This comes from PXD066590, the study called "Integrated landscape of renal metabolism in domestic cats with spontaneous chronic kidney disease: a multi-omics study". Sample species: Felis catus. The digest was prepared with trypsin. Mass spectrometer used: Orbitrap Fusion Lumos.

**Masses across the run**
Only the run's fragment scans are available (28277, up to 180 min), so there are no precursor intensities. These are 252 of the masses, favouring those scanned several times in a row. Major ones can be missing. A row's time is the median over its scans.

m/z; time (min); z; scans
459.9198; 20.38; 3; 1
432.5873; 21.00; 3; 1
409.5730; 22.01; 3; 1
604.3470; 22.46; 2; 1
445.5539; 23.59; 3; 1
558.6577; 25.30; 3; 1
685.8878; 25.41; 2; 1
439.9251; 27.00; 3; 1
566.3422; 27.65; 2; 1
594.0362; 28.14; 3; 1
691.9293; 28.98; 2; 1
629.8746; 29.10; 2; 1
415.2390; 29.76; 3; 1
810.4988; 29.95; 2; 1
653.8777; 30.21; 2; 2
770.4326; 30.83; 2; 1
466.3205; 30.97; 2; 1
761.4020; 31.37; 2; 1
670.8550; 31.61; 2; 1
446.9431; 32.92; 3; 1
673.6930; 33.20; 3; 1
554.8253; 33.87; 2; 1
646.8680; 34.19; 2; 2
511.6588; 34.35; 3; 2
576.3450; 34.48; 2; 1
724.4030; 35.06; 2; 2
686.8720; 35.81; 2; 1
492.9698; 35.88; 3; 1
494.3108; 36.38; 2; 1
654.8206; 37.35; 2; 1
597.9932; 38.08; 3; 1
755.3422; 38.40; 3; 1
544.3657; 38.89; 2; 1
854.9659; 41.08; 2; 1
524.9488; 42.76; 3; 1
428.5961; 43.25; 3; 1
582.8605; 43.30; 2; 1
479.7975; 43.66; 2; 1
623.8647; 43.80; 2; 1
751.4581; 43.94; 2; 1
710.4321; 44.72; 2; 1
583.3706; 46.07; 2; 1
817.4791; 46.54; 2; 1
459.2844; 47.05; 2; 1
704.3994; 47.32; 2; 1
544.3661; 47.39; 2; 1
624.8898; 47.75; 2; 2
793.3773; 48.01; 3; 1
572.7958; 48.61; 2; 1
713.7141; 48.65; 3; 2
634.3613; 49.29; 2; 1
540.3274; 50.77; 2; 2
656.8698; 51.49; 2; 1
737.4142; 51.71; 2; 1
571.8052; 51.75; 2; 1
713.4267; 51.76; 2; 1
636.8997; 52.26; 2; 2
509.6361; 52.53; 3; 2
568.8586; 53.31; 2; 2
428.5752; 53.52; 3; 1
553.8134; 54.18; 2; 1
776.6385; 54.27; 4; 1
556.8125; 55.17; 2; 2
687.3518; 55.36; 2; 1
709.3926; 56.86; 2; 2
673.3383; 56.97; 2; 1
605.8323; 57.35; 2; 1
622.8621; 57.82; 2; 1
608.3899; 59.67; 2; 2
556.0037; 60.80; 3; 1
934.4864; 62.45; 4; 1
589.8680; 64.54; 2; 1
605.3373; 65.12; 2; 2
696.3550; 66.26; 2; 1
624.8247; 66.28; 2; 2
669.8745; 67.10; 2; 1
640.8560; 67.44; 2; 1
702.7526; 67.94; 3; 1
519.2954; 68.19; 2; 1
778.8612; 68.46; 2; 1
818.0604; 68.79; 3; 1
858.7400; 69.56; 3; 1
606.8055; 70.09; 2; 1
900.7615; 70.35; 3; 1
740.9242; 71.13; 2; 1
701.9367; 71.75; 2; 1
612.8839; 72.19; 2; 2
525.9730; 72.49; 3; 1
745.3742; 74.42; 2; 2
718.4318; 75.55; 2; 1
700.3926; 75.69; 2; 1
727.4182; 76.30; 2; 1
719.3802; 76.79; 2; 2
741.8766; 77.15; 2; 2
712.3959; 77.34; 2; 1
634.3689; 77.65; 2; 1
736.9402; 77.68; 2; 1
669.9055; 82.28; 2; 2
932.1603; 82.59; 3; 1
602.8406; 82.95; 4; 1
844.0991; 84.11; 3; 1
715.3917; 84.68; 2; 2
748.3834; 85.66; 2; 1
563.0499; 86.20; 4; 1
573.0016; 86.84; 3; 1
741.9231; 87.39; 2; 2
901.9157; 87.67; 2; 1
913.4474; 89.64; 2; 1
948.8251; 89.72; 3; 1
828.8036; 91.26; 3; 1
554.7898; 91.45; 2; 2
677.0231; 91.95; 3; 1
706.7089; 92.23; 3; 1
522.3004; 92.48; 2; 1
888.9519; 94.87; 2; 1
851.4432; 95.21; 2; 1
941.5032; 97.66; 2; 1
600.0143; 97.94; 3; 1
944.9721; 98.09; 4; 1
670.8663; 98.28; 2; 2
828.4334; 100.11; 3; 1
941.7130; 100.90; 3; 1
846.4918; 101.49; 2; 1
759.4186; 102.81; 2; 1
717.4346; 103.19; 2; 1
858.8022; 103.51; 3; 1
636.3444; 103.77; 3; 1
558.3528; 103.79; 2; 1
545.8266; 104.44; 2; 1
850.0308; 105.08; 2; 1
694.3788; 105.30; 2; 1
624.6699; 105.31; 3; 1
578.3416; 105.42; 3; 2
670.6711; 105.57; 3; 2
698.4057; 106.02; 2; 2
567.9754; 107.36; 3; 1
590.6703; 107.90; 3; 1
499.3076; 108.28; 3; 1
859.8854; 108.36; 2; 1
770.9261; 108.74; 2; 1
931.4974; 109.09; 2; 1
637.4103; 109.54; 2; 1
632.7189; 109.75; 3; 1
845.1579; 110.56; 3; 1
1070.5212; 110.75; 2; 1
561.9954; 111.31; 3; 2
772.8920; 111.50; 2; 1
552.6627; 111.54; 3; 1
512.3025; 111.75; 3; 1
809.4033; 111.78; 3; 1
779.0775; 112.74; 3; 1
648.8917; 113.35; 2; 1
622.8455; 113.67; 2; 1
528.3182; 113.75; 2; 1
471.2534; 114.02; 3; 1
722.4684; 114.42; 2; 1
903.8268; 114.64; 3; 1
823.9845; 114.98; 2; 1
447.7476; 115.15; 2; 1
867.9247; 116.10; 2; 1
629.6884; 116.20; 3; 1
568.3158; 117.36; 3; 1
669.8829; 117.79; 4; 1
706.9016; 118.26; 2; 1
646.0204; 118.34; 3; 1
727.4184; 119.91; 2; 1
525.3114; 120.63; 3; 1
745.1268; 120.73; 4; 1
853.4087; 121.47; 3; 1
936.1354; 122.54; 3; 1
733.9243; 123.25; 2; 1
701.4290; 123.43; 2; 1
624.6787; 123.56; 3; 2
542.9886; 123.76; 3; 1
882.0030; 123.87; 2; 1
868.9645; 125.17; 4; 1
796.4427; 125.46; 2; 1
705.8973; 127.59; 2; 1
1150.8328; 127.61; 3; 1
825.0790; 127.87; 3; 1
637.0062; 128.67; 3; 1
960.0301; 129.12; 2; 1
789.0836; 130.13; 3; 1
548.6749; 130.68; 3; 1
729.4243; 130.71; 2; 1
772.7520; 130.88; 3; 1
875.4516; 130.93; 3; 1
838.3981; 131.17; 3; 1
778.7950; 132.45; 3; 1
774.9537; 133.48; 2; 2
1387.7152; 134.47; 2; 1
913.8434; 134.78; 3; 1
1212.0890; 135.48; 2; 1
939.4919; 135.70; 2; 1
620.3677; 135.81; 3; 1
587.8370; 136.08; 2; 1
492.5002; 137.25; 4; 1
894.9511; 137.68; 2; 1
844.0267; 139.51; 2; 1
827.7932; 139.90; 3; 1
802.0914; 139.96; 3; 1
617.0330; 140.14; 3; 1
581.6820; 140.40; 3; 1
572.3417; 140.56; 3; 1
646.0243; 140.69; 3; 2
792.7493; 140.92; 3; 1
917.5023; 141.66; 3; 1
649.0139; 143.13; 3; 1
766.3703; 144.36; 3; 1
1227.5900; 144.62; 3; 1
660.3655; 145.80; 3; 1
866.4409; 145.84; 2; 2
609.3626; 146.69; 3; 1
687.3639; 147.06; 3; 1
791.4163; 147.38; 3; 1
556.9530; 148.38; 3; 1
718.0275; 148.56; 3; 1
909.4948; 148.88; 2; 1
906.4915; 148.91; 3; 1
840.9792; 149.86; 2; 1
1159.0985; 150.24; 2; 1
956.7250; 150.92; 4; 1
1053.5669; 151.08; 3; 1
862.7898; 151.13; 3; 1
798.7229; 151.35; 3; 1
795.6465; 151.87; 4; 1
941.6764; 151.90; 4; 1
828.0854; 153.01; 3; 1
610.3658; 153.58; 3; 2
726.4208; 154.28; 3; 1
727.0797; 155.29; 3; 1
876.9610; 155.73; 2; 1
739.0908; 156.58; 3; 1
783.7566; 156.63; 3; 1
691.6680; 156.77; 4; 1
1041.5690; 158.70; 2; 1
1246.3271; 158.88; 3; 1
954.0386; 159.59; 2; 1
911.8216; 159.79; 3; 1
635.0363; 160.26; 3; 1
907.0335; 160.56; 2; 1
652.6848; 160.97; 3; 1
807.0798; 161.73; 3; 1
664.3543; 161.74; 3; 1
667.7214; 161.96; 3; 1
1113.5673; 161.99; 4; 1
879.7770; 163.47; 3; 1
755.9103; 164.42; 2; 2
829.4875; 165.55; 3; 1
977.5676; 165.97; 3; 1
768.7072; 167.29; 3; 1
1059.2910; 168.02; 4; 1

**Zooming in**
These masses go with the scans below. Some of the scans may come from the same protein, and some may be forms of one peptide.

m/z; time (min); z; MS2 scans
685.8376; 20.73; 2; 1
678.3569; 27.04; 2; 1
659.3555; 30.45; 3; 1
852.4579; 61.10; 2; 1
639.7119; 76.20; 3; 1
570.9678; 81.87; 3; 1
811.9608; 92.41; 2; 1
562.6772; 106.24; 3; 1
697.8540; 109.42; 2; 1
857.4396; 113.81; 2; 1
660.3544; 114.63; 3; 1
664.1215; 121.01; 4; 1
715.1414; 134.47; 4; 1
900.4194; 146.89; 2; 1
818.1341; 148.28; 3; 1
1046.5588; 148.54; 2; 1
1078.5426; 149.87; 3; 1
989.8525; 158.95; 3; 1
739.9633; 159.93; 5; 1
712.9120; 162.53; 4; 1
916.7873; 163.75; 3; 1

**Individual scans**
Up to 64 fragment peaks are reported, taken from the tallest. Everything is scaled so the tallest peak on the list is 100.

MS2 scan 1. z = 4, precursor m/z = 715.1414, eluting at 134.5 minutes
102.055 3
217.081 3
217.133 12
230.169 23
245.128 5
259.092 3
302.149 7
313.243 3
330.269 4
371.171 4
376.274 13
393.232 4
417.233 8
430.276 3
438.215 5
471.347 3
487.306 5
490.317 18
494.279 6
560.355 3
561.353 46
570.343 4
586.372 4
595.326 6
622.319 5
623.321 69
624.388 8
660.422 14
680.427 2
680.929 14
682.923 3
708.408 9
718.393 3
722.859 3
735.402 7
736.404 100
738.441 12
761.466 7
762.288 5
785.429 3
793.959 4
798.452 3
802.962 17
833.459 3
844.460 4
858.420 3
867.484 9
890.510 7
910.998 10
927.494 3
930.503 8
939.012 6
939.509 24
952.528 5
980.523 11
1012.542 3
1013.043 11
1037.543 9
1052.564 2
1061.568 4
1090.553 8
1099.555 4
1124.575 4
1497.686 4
Fragment annotation:
ion	m/z
b4	736.404
b3	623.321
y3	561.353
y13++	939.509
tag ion	230.169
y2	490.317
y10++	802.962
y8++	680.929
y4	660.422
y1	376.274
y9++	738.441
internal-PF-CO	217.133
b6	980.523
y14++	1013.043
y12++	910.998
a4	708.408
y11++	867.484
b7	1037.543
b15-H2O++	1090.553
y7++	624.388
y13-H2O++	930.503
y5	761.466
internal-PFG	302.149
y6	890.510
a3	595.326
b2	494.279
internal-PF	245.128
a6	952.528
internal-K[TMT6plex]E	487.306
b1	393.232
y15++	1061.568
b15++	1099.555
y10-H2O++	793.959
b8	1124.575
b11	1497.686
internal-DLK[TMT6plex]	586.372
internal-LK[TMT6plex]	471.347
b4-H2O	718.393
internal-EE	259.092
b5	833.459
internal-SE	217.081
imm. E	102.055
y15-H2O++	1052.564
Sequence: [TMT6plex]-YTELPFGSEEDLK[TMT6plex]ETVANK[TMT6plex] 0.99
From: Cathepsin S (CTSS, A0ABI7ZW52)

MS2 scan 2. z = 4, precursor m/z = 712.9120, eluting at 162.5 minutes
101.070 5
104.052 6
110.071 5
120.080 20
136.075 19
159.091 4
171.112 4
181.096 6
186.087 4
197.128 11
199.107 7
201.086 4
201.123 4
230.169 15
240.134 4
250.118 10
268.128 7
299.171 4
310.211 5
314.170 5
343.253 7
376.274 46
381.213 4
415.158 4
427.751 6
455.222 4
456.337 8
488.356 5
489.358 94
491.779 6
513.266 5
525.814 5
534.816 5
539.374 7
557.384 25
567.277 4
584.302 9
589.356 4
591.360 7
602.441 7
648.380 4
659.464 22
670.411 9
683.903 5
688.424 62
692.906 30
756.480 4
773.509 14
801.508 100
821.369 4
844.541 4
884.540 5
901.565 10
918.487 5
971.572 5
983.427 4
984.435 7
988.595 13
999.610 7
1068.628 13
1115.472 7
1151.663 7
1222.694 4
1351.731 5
Fragment annotation:
ion	m/z
b5	801.508
y2	489.358
b4	688.424
y1	376.274
b3	557.384
y4	659.464
imm. Y	136.075
tag ion	230.169
y5	773.509
b8-H2O	1068.628
y8	988.595
y7	901.565
b4-H2O	670.411
internal-PTSINA	584.302
b2	456.337
y3	602.441
b3-H2O	539.374
y9	1151.663
b1	343.253
b7	999.610
internal-PT	199.107
imm. M	104.052
internal-PT-H2O	181.096
y7-NH3	884.540
y8-NH3	971.572
internal-PTSIN	513.266
y11	1351.731
internal-AIE	314.170
y5-NH3	756.480
y10	1222.694
internal-INA	299.171
internal-GI	171.112
internal-NA	186.087
internal-SI	201.123
y6	844.541
internal-EA	201.086
Sequence: [TMT6plex]-IITMLPTSINAIEAYSGANGILK[TMT6plex] 0.99
From: 3-hydroxyisobutyrate dehydrogenase (HIBADH, A0ABI7XB76)

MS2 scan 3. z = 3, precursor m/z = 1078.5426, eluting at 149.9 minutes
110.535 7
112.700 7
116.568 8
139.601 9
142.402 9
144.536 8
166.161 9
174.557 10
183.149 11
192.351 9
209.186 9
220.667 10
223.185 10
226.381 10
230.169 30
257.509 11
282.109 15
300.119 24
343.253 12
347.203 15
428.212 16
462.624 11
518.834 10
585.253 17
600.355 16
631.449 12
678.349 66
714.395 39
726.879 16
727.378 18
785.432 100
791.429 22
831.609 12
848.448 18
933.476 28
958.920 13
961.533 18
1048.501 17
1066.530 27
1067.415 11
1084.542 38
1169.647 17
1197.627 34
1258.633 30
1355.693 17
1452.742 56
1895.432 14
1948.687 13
Fragment annotation:
ion	m/z
b5	785.432
y12++	678.349
y13	1452.742
b4	714.395
b8	1084.542
b9	1197.627
y11	1258.633
tag ion	230.169
y8	933.476
b8-H2O	1066.530
internal-PDS	300.119
y13++ isotope	727.378
y12	1355.693
y9	1048.501
internal-PDSGVE	585.253
b3	600.355
y13++	726.879
internal-PDS-H2O	282.109
y3	347.203
Sequence: [TMT6plex]-ELQNAPDSIPDSGVEPPPLDTAWVEATR 0.90
From: PCI domain-containing protein (GPS1, A0ABI7XVV1)

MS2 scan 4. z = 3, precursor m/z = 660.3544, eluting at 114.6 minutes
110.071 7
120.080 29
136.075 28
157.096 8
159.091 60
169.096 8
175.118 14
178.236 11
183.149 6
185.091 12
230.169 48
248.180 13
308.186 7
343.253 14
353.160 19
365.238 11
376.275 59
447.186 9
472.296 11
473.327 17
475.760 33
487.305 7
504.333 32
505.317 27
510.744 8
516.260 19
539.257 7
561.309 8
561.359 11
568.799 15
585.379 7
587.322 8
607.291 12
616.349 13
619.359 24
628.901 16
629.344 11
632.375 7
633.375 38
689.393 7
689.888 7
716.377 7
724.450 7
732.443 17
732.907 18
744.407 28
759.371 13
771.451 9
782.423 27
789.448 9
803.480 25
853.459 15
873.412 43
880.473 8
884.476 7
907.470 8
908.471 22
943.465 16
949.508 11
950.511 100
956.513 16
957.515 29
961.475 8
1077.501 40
Fragment annotation:
ion	m/z
y1	376.275
tag ion	230.169
b6	873.412
b8	1077.501
y3	633.375
imm. F	120.080
y2	505.317
y5	803.480
y4	732.443
b1	343.253
b5	759.371
y3-NH3	616.349
b2	472.296
b3	587.322
y2-H2O	487.305
y3-H2O++	308.186
Sequence: [TMT6plex]-IEDGN[Deamidated]NFGVAVQEK[TMT6plex] 0.95
From: Proteasome activator complex subunit 1 (PSME1, A0ABI7ZZE2)

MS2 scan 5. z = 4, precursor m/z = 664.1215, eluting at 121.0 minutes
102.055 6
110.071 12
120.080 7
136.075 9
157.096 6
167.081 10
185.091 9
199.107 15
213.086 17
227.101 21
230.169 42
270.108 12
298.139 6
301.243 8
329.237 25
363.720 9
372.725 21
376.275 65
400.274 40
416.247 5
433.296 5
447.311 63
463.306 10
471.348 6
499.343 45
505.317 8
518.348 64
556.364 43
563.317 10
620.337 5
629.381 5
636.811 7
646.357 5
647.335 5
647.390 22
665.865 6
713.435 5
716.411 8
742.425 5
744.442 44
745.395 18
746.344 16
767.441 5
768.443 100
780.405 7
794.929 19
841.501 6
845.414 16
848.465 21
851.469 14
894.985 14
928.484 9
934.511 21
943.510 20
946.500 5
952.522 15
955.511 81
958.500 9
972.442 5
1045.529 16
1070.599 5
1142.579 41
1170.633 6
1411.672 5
Fragment annotation:
ion	m/z
b6	768.443
b16++	955.511
y1	376.275
y3	518.348
y2	447.311
b3	499.343
y5	744.442
b4	556.364
tag ion	230.169
b2	400.274
b1	329.237
y4	647.390
internal-PE	227.101
y5++	372.725
b14++	848.465
b8-H2O	934.511
y15++	943.510
y12++	794.929
y11++	745.395
internal-PD	213.086
b8	952.522
internal-PE-CO	199.107
y13++	851.469
y14++	894.985
internal-GPD	270.108
internal-PS-H2O	167.081
y5-H2O++	363.720
internal-PS	185.091
imm. Y	136.075
a1	301.243
internal-PSLVYR	716.411
internal-VG	157.096
internal-PEA	298.139
imm. E	102.055
a3	471.348
b16-H2O++	946.500
y4-H2O	629.381
b12++	742.425
Sequence: [TMT6plex]-VAVGPDPSLVYRPDVDPEAAK[TMT6plex] 0.99
From: Inositol oxygenase (MIOX, A0ABI7ZJD1)

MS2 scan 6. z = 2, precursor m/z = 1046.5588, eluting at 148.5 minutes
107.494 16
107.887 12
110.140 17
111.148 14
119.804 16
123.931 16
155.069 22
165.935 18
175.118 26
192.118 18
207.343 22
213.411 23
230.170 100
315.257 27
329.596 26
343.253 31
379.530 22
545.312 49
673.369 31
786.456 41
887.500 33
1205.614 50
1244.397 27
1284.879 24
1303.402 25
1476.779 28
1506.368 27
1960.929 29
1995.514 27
Fragment annotation:
ion	m/z
tag ion	230.170
y10	1205.614
b3	545.312
b6	786.456
b7	887.500
b1	343.253
b5	673.369
y13	1476.779
a1	315.257
y1	175.118
Sequence: [TMT6plex]-LSDAGITPLFLTSQEDR 0.90
From: Collagen type VI alpha 3 chain (COL6A3, A0ABI7X184)

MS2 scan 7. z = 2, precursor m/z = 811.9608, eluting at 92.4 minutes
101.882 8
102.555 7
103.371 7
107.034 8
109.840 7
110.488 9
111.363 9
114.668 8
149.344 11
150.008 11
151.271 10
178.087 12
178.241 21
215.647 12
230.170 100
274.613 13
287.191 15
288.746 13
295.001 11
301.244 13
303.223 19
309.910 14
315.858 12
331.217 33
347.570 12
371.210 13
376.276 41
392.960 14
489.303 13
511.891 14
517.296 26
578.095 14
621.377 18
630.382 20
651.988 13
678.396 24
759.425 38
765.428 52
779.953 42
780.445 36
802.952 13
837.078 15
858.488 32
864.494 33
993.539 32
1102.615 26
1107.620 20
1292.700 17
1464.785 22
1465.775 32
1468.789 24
Fragment annotation:
ion	m/z
tag ion	230.170
y6	765.428
y1	376.276
b4	759.425
y7	864.494
b1	331.217
b5	858.488
y8	993.539
b2	517.296
y5	678.396
b3	630.382
a1	303.223
y4	621.377
y10	1292.700
a2	489.303
precursor-H2O++	802.952
Sequence: [TMT6plex]-TWIEVSGSSAK[TMT6plex] 0.99
From: Translocon Sec61/SecY plug domain-containing protein (SEC61A1, A0ABI7WS95)

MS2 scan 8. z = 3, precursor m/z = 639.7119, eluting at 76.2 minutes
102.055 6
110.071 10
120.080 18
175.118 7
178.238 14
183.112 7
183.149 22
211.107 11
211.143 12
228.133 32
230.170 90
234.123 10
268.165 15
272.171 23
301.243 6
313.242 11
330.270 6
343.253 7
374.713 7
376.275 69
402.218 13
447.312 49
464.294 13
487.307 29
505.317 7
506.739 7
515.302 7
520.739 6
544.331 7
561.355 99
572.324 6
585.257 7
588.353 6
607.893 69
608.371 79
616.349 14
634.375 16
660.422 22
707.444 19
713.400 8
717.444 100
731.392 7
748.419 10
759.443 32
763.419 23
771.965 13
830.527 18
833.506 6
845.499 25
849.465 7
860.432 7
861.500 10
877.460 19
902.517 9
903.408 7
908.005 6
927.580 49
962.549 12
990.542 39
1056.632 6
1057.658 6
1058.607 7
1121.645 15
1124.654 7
Fragment annotation:
ion	m/z
y5	717.444
y3	561.355
tag ion	230.170
y1	376.275
y7	927.580
y2	447.312
b6	990.542
b2	228.133
internal-EK[TMT6plex]	487.307
y11++	845.499
internal-FEK[TMT6plex]E	763.419
internal-PL-CO	183.149
y4	660.422
y9++	707.444
y6	830.527
imm. F	120.080
internal-FEK[TMT6plex]	634.375
internal-PLG	268.165
internal-EK[TMT6plex]E	616.349
y10++	771.965
y7++	464.294
internal-PL	211.143
a6	962.549
b2-NH3	211.107
b5	861.500
internal-NFEK[TMT6plex]	748.419
y12++	902.517
internal-EK[TMT6plex]EP	713.400
y3-NH3	544.331
y8	1056.632
a5	833.506
imm. E	102.055
Sequence: INFEK[TMT6plex]EPLGVNAK[TMT6plex] 0.99
From: Iron-responsive element-binding protein 1 (ACO1, A0ABI7X6T6)

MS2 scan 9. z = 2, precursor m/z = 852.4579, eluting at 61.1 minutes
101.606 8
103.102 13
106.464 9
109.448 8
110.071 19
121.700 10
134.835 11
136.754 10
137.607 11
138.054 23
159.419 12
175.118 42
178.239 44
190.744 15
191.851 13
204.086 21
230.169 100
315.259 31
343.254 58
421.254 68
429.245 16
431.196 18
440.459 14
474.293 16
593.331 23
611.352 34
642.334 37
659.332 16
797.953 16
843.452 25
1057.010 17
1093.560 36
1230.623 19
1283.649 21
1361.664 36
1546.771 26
Fragment annotation:
ion	m/z
tag ion	230.169
y3	421.254
b1	343.254
y1	175.118
b9++	642.334
y11	1361.664
y9	1093.560
b3	611.352
a1	315.259
precursor-H2O++	843.452
b9	1283.649
imm. H	110.071
y10	1230.623
b2	474.293
Sequence: [TMT6plex]-LMHTQQTVDFVR 0.90
From: Inositol oxygenase (MIOX, A0ABI7ZJD1)

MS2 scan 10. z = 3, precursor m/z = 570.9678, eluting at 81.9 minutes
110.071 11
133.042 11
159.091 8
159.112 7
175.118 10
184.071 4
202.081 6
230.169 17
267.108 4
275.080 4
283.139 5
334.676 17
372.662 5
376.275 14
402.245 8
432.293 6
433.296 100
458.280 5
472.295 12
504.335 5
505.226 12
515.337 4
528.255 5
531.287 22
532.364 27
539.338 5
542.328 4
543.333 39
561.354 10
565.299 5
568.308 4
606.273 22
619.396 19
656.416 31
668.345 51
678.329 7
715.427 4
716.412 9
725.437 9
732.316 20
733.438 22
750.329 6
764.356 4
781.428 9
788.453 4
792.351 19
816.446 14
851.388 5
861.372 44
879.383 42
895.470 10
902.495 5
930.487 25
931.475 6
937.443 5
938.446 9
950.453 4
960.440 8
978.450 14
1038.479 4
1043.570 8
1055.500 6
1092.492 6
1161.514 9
Fragment annotation:
ion	m/z
y2	433.296
b5-H2O	861.372
b5	879.383
y3	532.364
y5	733.438
b3	606.273
b4	792.351
y4	619.396
tag ion	230.169
y1	376.275
b6	978.450
b2	505.226
imm. C(cam)	133.042
b8-H2O	1161.514
y5-NH3	716.412
b6-H2O	960.440
imm. W	159.091
b7	1092.492
internal-NS	202.081
a5	851.388
y3-NH3	515.337
a6	950.453
internal-NS-H2O	184.071
a4	764.356
y5-H2O	715.427
Sequence: [TMT6plex]-C[Carbamidomethyl]DTWSVNSVGK[TMT6plex] 0.99
From: Serotransferrin (TF, A0ABI7XZV6)
Another precursor seems to contribute: [TMT6plex]-LEALC[Carbamidomethyl]NIHENIR, 3+, precursor 570.98. Ions: y1 175.118, y3 402.245, b2 472.295, y4 531.287, b3 543.333, b4 656.416, y5 668.345, y6 781.428, b5 816.446, y7 895.470, b6 930.487, b7 1043.570, y8 1055.500

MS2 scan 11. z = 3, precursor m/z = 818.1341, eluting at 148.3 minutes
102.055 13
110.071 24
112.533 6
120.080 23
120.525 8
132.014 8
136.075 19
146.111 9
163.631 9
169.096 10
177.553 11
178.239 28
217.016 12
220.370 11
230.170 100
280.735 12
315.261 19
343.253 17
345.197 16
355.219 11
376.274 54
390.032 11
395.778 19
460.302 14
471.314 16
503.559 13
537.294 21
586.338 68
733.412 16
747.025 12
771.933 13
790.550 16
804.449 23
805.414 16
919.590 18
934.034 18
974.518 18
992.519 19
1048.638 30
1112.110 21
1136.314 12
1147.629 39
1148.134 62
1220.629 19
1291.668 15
Fragment annotation:
ion	m/z
tag ion	230.170
b3	586.338
y1	376.274
y5	1048.638
b5	804.449
imm. F	120.080
y3++	395.778
a1	315.261
b7	992.519
b9	1220.629
b7-H2O	974.518
y4	919.590
y13++	934.034
b1	343.253
y3	790.550
b4	733.412
b2	471.314
b10	1291.668
y4++	460.302
imm. E	102.055
Sequence: [TMT6plex]-LQDFASTVEALEEGK[TMT6plex]K[TMT6plex] 0.99
From: Myosin heavy chain 11 (MYH11, A0ABI7XLU1)

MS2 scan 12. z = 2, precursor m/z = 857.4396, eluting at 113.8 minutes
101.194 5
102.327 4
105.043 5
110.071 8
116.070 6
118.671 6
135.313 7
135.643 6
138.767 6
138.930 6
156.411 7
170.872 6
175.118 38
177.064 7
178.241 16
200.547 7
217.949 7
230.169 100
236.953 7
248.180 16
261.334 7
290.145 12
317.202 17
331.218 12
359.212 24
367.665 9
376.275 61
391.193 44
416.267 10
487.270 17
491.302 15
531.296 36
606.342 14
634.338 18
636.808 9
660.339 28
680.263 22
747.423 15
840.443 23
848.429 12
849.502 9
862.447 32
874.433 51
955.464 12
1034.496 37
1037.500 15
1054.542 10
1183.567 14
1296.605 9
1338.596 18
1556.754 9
Fragment annotation:
ion	m/z
tag ion	230.169
y1	376.275
b6	874.433
b3	531.296
b4	660.339
y4	840.443
b9	1338.596
b1	317.202
b7	1037.500
y2	491.302
y7	1183.567
precursor-H2O++	848.429
y5	955.464
y6	1054.542
b2	416.267
Sequence: [TMT6plex]-SVDEVN[Deamidated]YWDK[TMT6plex] 0.99
From: 2-oxoisovalerate dehydrogenase subunit alpha (TMEM91, A0ABI7XAC1)

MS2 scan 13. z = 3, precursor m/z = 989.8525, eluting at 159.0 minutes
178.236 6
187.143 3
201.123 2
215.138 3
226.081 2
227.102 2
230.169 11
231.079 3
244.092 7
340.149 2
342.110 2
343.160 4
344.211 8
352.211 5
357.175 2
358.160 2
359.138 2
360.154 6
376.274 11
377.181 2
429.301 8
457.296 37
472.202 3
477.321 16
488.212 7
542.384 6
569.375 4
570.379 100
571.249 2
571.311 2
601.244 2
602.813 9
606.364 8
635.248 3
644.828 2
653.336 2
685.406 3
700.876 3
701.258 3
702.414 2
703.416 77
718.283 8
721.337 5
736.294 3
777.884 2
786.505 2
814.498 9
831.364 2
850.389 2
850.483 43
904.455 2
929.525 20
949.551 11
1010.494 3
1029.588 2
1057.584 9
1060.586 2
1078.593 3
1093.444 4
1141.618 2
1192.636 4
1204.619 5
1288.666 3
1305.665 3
Fragment annotation:
ion	m/z
b3	570.379
y4	703.416
y5	850.483
b2	457.296
b6	929.525
y2	477.321
tag ion	230.169
y6	949.551
y1	376.274
b5	814.498
b7	1057.584
y3	606.364
a2	429.301
b1	344.211
internal-PFDQ	488.212
internal-DQ	244.092
a3	542.384
internal-PFD	360.154
b8	1204.619
y4++	352.211
y8	1192.636
internal-DLN	343.160
b9	1305.665
internal-EDLN	472.202
internal-TI	215.138
internal-TI-CO	187.143
y4-H2O	685.406
y7	1078.593
internal-PFDQM[Oxidation]	635.248
internal-PFDQM[Oxidation]T	736.294
a5	786.505
internal-LNE	357.175
internal-PE	227.102
a7	1029.588
internal-IED	358.160
y7-H2O	1060.586
internal-IED-H2O	340.149
Sequence: [TMT6plex]-NIIPFDQM[Oxidation]TIEDLNEVFPETK[TMT6plex] 0.99
From: ATP synthase peripheral stalk subunit d, mitochondrial (ATP5PD, A0ABI8AL43)

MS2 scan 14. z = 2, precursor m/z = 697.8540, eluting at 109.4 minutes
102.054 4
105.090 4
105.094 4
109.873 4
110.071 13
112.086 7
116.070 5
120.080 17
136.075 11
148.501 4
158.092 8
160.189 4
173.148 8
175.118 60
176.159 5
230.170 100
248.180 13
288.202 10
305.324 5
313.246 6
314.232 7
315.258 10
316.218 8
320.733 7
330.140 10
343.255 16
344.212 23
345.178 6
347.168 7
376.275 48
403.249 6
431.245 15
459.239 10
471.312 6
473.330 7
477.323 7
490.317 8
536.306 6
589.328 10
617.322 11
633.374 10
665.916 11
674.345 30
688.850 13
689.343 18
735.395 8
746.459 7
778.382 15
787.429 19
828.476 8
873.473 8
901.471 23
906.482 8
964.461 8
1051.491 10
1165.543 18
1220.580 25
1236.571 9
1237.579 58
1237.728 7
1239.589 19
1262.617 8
Fragment annotation:
ion	m/z
tag ion	230.170
y1	175.118
b4	674.345
b9	1220.580
b6	901.471
b1	344.212
b5	787.429
precursor-NH3++	689.343
imm. F	120.080
y7	778.382
b2	431.245
precursor-H2O++	688.850
b3	617.322
y9	1051.491
y3-NH3	330.140
a3	589.328
y8	964.461
a1	316.218
a6	873.473
y1-NH3	158.092
imm. R-NH3	112.086
y3	347.168
a2	403.249
Sequence: [TMT6plex]-NSWGLNFGDR 0.99
From: Cathepsin S (CTSS, A0ABI7ZW52)

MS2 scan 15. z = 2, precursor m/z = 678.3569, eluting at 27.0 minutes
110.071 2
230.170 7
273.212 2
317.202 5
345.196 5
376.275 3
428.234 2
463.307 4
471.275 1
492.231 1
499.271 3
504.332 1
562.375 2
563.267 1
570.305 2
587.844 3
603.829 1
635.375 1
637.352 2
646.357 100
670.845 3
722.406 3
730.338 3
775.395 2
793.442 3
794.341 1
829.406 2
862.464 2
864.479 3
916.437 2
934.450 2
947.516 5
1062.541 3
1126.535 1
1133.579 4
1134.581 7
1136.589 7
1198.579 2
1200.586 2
Fragment annotation:
ion	m/z
precursor-CH4SO++	646.357
tag ion	230.170
b1	345.196
a1	317.202
y7-CH4SO	947.516
y2	463.307
y5	793.442
y1	376.275
b5-CH4SO	730.338
y4	722.406
b3-CH4SO	499.271
y6	864.479
y3	562.375
b6-CH4SO	829.406
b2-CH4SO	428.234
b4-CH4SO	570.305
b7-CH4SO	916.437
b3	563.267
b2	492.231
b5	794.341
Sequence: [TMT6plex]-DM[Oxidation]AAC[Carbamidomethyl]VSK[TMT6plex] 0.99
From: Serotransferrin (TF, A0ABI7XZV6)

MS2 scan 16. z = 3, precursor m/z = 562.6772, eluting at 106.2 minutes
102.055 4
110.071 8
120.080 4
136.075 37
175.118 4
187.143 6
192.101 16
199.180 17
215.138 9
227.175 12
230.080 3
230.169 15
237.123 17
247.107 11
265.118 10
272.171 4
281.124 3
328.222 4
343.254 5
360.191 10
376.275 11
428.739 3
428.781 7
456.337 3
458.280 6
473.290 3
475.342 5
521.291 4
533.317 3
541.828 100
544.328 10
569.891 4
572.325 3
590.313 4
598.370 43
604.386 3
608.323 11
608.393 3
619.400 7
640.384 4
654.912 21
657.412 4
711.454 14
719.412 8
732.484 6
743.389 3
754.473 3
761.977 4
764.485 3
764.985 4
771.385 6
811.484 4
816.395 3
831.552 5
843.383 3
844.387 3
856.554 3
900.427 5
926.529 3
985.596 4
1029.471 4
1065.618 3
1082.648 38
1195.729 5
Fragment annotation:
ion	m/z
y7++	541.828
y8++	598.370
y7	1082.648
imm. Y	136.075
y9++	654.912
a2	237.123
internal-II-CO	199.180
tag ion	230.169
y10++	711.454
internal-II	227.175
b2-H2O	247.107
b3-H2O	360.191
b2	265.118
internal-TI	215.138
y5++	428.781
internal-TI-CO	187.143
y8	1195.729
y1	175.118
internal-TII	328.222
imm. E	102.055
internal-PENLK[TMT6plex]	811.484
y2	272.171
y11++	761.977
y6	985.596
y7-NH3++	533.317
y5	856.554
y7-NH3	1065.618
Sequence: YTIIIPENLK[TMT6plex]PR 0.99
From: Iron-responsive element-binding protein 1 (ACO1, A0ABI7X6T6)

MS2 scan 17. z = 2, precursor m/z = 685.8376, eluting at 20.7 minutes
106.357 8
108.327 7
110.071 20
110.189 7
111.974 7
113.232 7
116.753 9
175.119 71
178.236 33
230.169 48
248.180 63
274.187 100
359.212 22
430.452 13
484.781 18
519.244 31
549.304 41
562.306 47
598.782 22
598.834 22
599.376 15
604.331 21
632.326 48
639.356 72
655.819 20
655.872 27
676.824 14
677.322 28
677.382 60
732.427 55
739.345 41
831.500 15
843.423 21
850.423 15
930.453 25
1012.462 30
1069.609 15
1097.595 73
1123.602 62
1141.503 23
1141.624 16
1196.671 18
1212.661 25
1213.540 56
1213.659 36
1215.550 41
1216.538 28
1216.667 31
Fragment annotation:
ion	m/z
y1	175.119
tag ion	230.169
b3	632.326
y6	739.345
b2	519.244
y8	1012.462
precursor-NH3++	677.322
b6	930.453
b1	359.212
b8++	598.782
a3	604.331
b5	843.423
imm. H	110.071
Sequence: [TMT6plex]-EC[Carbamidomethyl]IPNSHER 0.99
From: Serotransferrin (TF, A0ABI7XZV6)

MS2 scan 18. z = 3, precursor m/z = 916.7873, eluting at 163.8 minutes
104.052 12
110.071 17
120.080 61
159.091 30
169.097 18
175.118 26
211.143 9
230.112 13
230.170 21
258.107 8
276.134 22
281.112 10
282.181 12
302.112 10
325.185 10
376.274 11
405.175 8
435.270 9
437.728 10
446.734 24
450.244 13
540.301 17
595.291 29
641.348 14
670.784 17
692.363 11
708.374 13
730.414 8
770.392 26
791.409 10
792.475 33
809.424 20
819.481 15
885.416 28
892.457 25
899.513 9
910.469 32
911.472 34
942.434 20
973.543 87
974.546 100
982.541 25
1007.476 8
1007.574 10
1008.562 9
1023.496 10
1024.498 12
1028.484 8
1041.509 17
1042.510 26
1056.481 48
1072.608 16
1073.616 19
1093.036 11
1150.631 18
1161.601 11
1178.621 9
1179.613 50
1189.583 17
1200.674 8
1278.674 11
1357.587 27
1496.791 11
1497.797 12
Fragment annotation:
ion	m/z
imm. F	120.080
y10	1179.613
b7	1056.481
y6	792.475
imm. W	159.091
b5	885.416
b9	1357.587
y1	175.118
b4	770.392
tag ion	230.170
b6	942.434
b2	540.301
b3	641.348
y10-H2O	1161.601
y11	1278.674
y3	435.270
a7	1028.484
Sequence: [TMT6plex]-FYTEDGNWDLVGN[Deamidated]NTPIFFIR 0.60; else [TMT6plex]-FYTEDGNWDLVGNN[Deamidated]TPIFFIR 0.25
The peaks do not settle the modification site.
From: Catalase (CAT, A0ABI7Z787)

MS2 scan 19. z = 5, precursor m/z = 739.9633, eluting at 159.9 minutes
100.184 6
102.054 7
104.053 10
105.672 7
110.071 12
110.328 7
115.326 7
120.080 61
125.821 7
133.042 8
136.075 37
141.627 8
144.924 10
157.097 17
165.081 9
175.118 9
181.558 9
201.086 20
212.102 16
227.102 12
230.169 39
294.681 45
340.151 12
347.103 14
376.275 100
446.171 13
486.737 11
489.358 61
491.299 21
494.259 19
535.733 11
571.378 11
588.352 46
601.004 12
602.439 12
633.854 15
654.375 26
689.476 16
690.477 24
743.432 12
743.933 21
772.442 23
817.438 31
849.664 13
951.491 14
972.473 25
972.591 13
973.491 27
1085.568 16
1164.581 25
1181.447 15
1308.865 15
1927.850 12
Fragment annotation:
ion	m/z
y1	376.275
imm. F	120.080
y3	588.352
y3++	294.681
tag ion	230.169
imm. Y	136.075
b5	817.438
b4	654.375
b8	1164.581
y5	772.442
y2	491.299
internal-AE	201.086
internal-PPGIE	494.259
internal-PSNM[Oxidation]	446.171
internal-EP	227.102
imm. M	104.053
imm. E	102.054
Sequence: [TMT6plex]-NPVNYFAEVEQMAFDPSNM[Oxidation]PPGIEPSPDK[TMT6plex] picked at isotope +1 0.35; else [TMT6plex]-NPVNYFAEVEQM[Oxidation]AFDPSNMPPGIEPSPDK[TMT6plex] picked at isotope +1 0.30; else [TMT6plex]-NPVNYFAEVEQMAFDPSNMPP[Oxidation]GIEPSPDK[TMT6plex] picked at isotope +1 0.20
The peaks do not settle the modification site.
From: Catalase (CAT, A0ABI7Z787)

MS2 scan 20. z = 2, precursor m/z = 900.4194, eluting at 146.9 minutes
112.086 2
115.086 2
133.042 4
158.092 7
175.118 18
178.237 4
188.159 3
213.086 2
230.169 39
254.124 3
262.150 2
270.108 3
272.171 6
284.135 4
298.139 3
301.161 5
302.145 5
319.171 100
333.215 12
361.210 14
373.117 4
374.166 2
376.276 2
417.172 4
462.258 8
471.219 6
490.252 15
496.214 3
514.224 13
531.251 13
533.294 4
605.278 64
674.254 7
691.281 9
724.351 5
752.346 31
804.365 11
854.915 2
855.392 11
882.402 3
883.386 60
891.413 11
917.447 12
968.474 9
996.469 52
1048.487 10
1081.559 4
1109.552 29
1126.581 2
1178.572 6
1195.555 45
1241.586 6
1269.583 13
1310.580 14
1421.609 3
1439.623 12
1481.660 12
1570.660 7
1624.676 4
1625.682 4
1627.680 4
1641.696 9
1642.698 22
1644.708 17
Fragment annotation:
ion	m/z
y3	319.171
b3	605.278
b5	883.386
b6	996.469
y10	1195.555
tag ion	230.169
b4	752.346
b7	1109.552
y1	175.118
b2	490.252
b1	361.210
y11	1310.580
y5	531.251
y5-NH3	514.224
b8	1269.583
y8	917.447
y12	1439.623
b10	1481.660
a1	333.215
y7	804.365
a5	855.392
precursor-H2O++	891.413
y9	1048.487
y6	691.281
a6	968.474
a2	462.258
y1-NH3	158.092
y6-NH3	674.254
a8	1241.586
a4	724.351
y3-H2O	301.161
y3-NH3	302.145
imm. C(cam)	133.042
y4-NH3	417.172
a7	1081.559
internal-C[Carbamidomethyl]PD	373.117
internal-PDG	270.108
y12-H2O	1421.609
y2	262.150
imm. R-NH3	112.086
internal-PD	213.086
Sequence: [TMT6plex]-MEDFMLLC[Carbamidomethyl]PDGSR 0.99
From: Serotransferrin (TF, A0ABI7XZV6)

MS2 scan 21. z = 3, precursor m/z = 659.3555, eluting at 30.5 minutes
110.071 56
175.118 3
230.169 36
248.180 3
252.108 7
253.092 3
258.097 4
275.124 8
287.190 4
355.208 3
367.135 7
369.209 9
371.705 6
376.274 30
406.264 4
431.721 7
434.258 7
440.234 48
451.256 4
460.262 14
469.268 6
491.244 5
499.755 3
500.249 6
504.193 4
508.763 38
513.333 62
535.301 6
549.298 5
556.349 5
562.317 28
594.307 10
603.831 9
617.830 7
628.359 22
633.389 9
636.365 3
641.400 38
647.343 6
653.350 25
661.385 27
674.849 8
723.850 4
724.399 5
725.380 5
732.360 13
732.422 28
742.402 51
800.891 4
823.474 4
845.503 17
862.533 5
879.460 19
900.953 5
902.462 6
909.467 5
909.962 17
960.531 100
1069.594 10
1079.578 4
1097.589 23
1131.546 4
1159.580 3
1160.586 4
Fragment annotation:
ion	m/z
b7	960.531
y2	513.333
imm. H	110.071
y4	742.402
y5++	440.234
y6++	508.763
tag ion	230.169
y1	376.274
b5	732.422
b3	562.317
b4	661.385
precursor-H2O+++	653.350
b8	1097.589
y3	628.359
y5	879.460
b6	845.503
b11++	732.360
a8	1069.594
a4	633.389
internal-HH	275.124
b10++	674.849
b2	434.258
y5-NH3++	431.721
internal-HND	367.135
internal-HN	252.108
b9++	617.830
y4++	371.705
y6-NH3++	500.249
b8++	549.298
y4-NH3	725.380
b12++	800.891
internal-DHHN	504.193
b1	287.190
a2	406.264
b8-H2O	1079.578
y7	1131.546
b11-NH3++	723.850
y6-H2O++	499.755
internal-DH	253.092
Sequence: [TMT6plex]-GFQVALDHHNDHK[TMT6plex] 0.99
From: Iron-responsive element-binding protein 1 (ACO1, A0ABI7X6T6)

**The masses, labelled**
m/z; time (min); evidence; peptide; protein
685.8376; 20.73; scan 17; [TMT6plex]-EC[Carbamidomethyl]IPNSHER; Serotransferrin (A0ABI7XZV6)
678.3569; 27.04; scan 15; [TMT6plex]-DM[Oxidation]AAC[Carbamidomethyl]VSK[TMT6plex]; Serotransferrin (A0ABI7XZV6)
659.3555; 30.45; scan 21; [TMT6plex]-GFQVALDHHNDHK[TMT6plex]; ACO1
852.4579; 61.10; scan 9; [TMT6plex]-LMHTQQTVDFVR; MIOX
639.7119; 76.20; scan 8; INFEK[TMT6plex]EPLGVNAK[TMT6plex]; ACO1
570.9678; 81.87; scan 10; [TMT6plex]-C[Carbamidomethyl]DTWSVNSVGK[TMT6plex]; Serotransferrin (A0ABI7XZV6)
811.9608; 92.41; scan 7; [TMT6plex]-TWIEVSGSSAK[TMT6plex]; SEC61A1
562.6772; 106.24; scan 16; YTIIIPENLK[TMT6plex]PR; ACO1
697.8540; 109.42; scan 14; [TMT6plex]-NSWGLNFGDR; CTSS
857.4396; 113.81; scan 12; [TMT6plex]-SVDEVN[Deamidated]YWDK[TMT6plex]; TMEM91
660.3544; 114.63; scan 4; [TMT6plex]-IEDGN[Deamidated]NFGVAVQEK[TMT6plex]; PSME1
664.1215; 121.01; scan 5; [TMT6plex]-VAVGPDPSLVYRPDVDPEAAK[TMT6plex]; MIOX
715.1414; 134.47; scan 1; [TMT6plex]-YTELPFGSEEDLK[TMT6plex]ETVANK[TMT6plex]; CTSS
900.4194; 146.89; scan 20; [TMT6plex]-MEDFMLLC[Carbamidomethyl]PDGSR; Serotransferrin (A0ABI7XZV6)
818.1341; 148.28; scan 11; [TMT6plex]-LQDFASTVEALEEGK[TMT6plex]K[TMT6plex]; MYH11
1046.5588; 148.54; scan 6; [TMT6plex]-LSDAGITPLFLTSQEDR; COL6A3
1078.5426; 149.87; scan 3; [TMT6plex]-ELQNAPDSIPDSGVEPPPLDTAWVEATR; GPS1
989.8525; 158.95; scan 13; [TMT6plex]-NIIPFDQM[Oxidation]TIEDLNEVFPETK[TMT6plex]; ATP5PD
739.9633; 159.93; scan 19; [TMT6plex]-NPVNYFAEVEQMAFDPSNM[Oxidation]PPGIEPSPDK[TMT6plex] picked at isotope +1 (site uncertain); CAT
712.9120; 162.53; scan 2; [TMT6plex]-IITMLPTSINAIEAYSGANGILK[TMT6plex]; HIBADH
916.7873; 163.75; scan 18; [TMT6plex]-FYTEDGNWDLVGN[Deamidated]NTPIFFIR (site uncertain); CAT

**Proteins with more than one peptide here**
- Scans 1 and 14: 2 peptides of Cathepsin S (CTSS, A0ABI7ZW52). These scans cover residues 177-195 and 248-257 of its 281 residues.
- Scans 5 and 9: 2 peptides of Inositol oxygenase (MIOX, A0ABI7ZJD1). These scans cover residues 3-23 and 46-57 of its 285 residues.
- Scans 8, 16 and 21: 3 peptides of Iron-responsive element-binding protein 1 (ACO1, A0ABI7X6T6). These scans cover residues 401-413, 601-613 and 868-879 of its 922 residues.
- Scans 10, 15, 17 and 20: 4 peptides of Serotransferrin (TF, A0ABI7XZV6). These scans cover residues 379-389, 534-542, 585-597 and 621-628 of its 708 residues.
- Scans 18 and 19: 2 peptides of Catalase (CAT, A0ABI7Z787). These scans cover residues 186-206 and 371-399 of its 577 residues.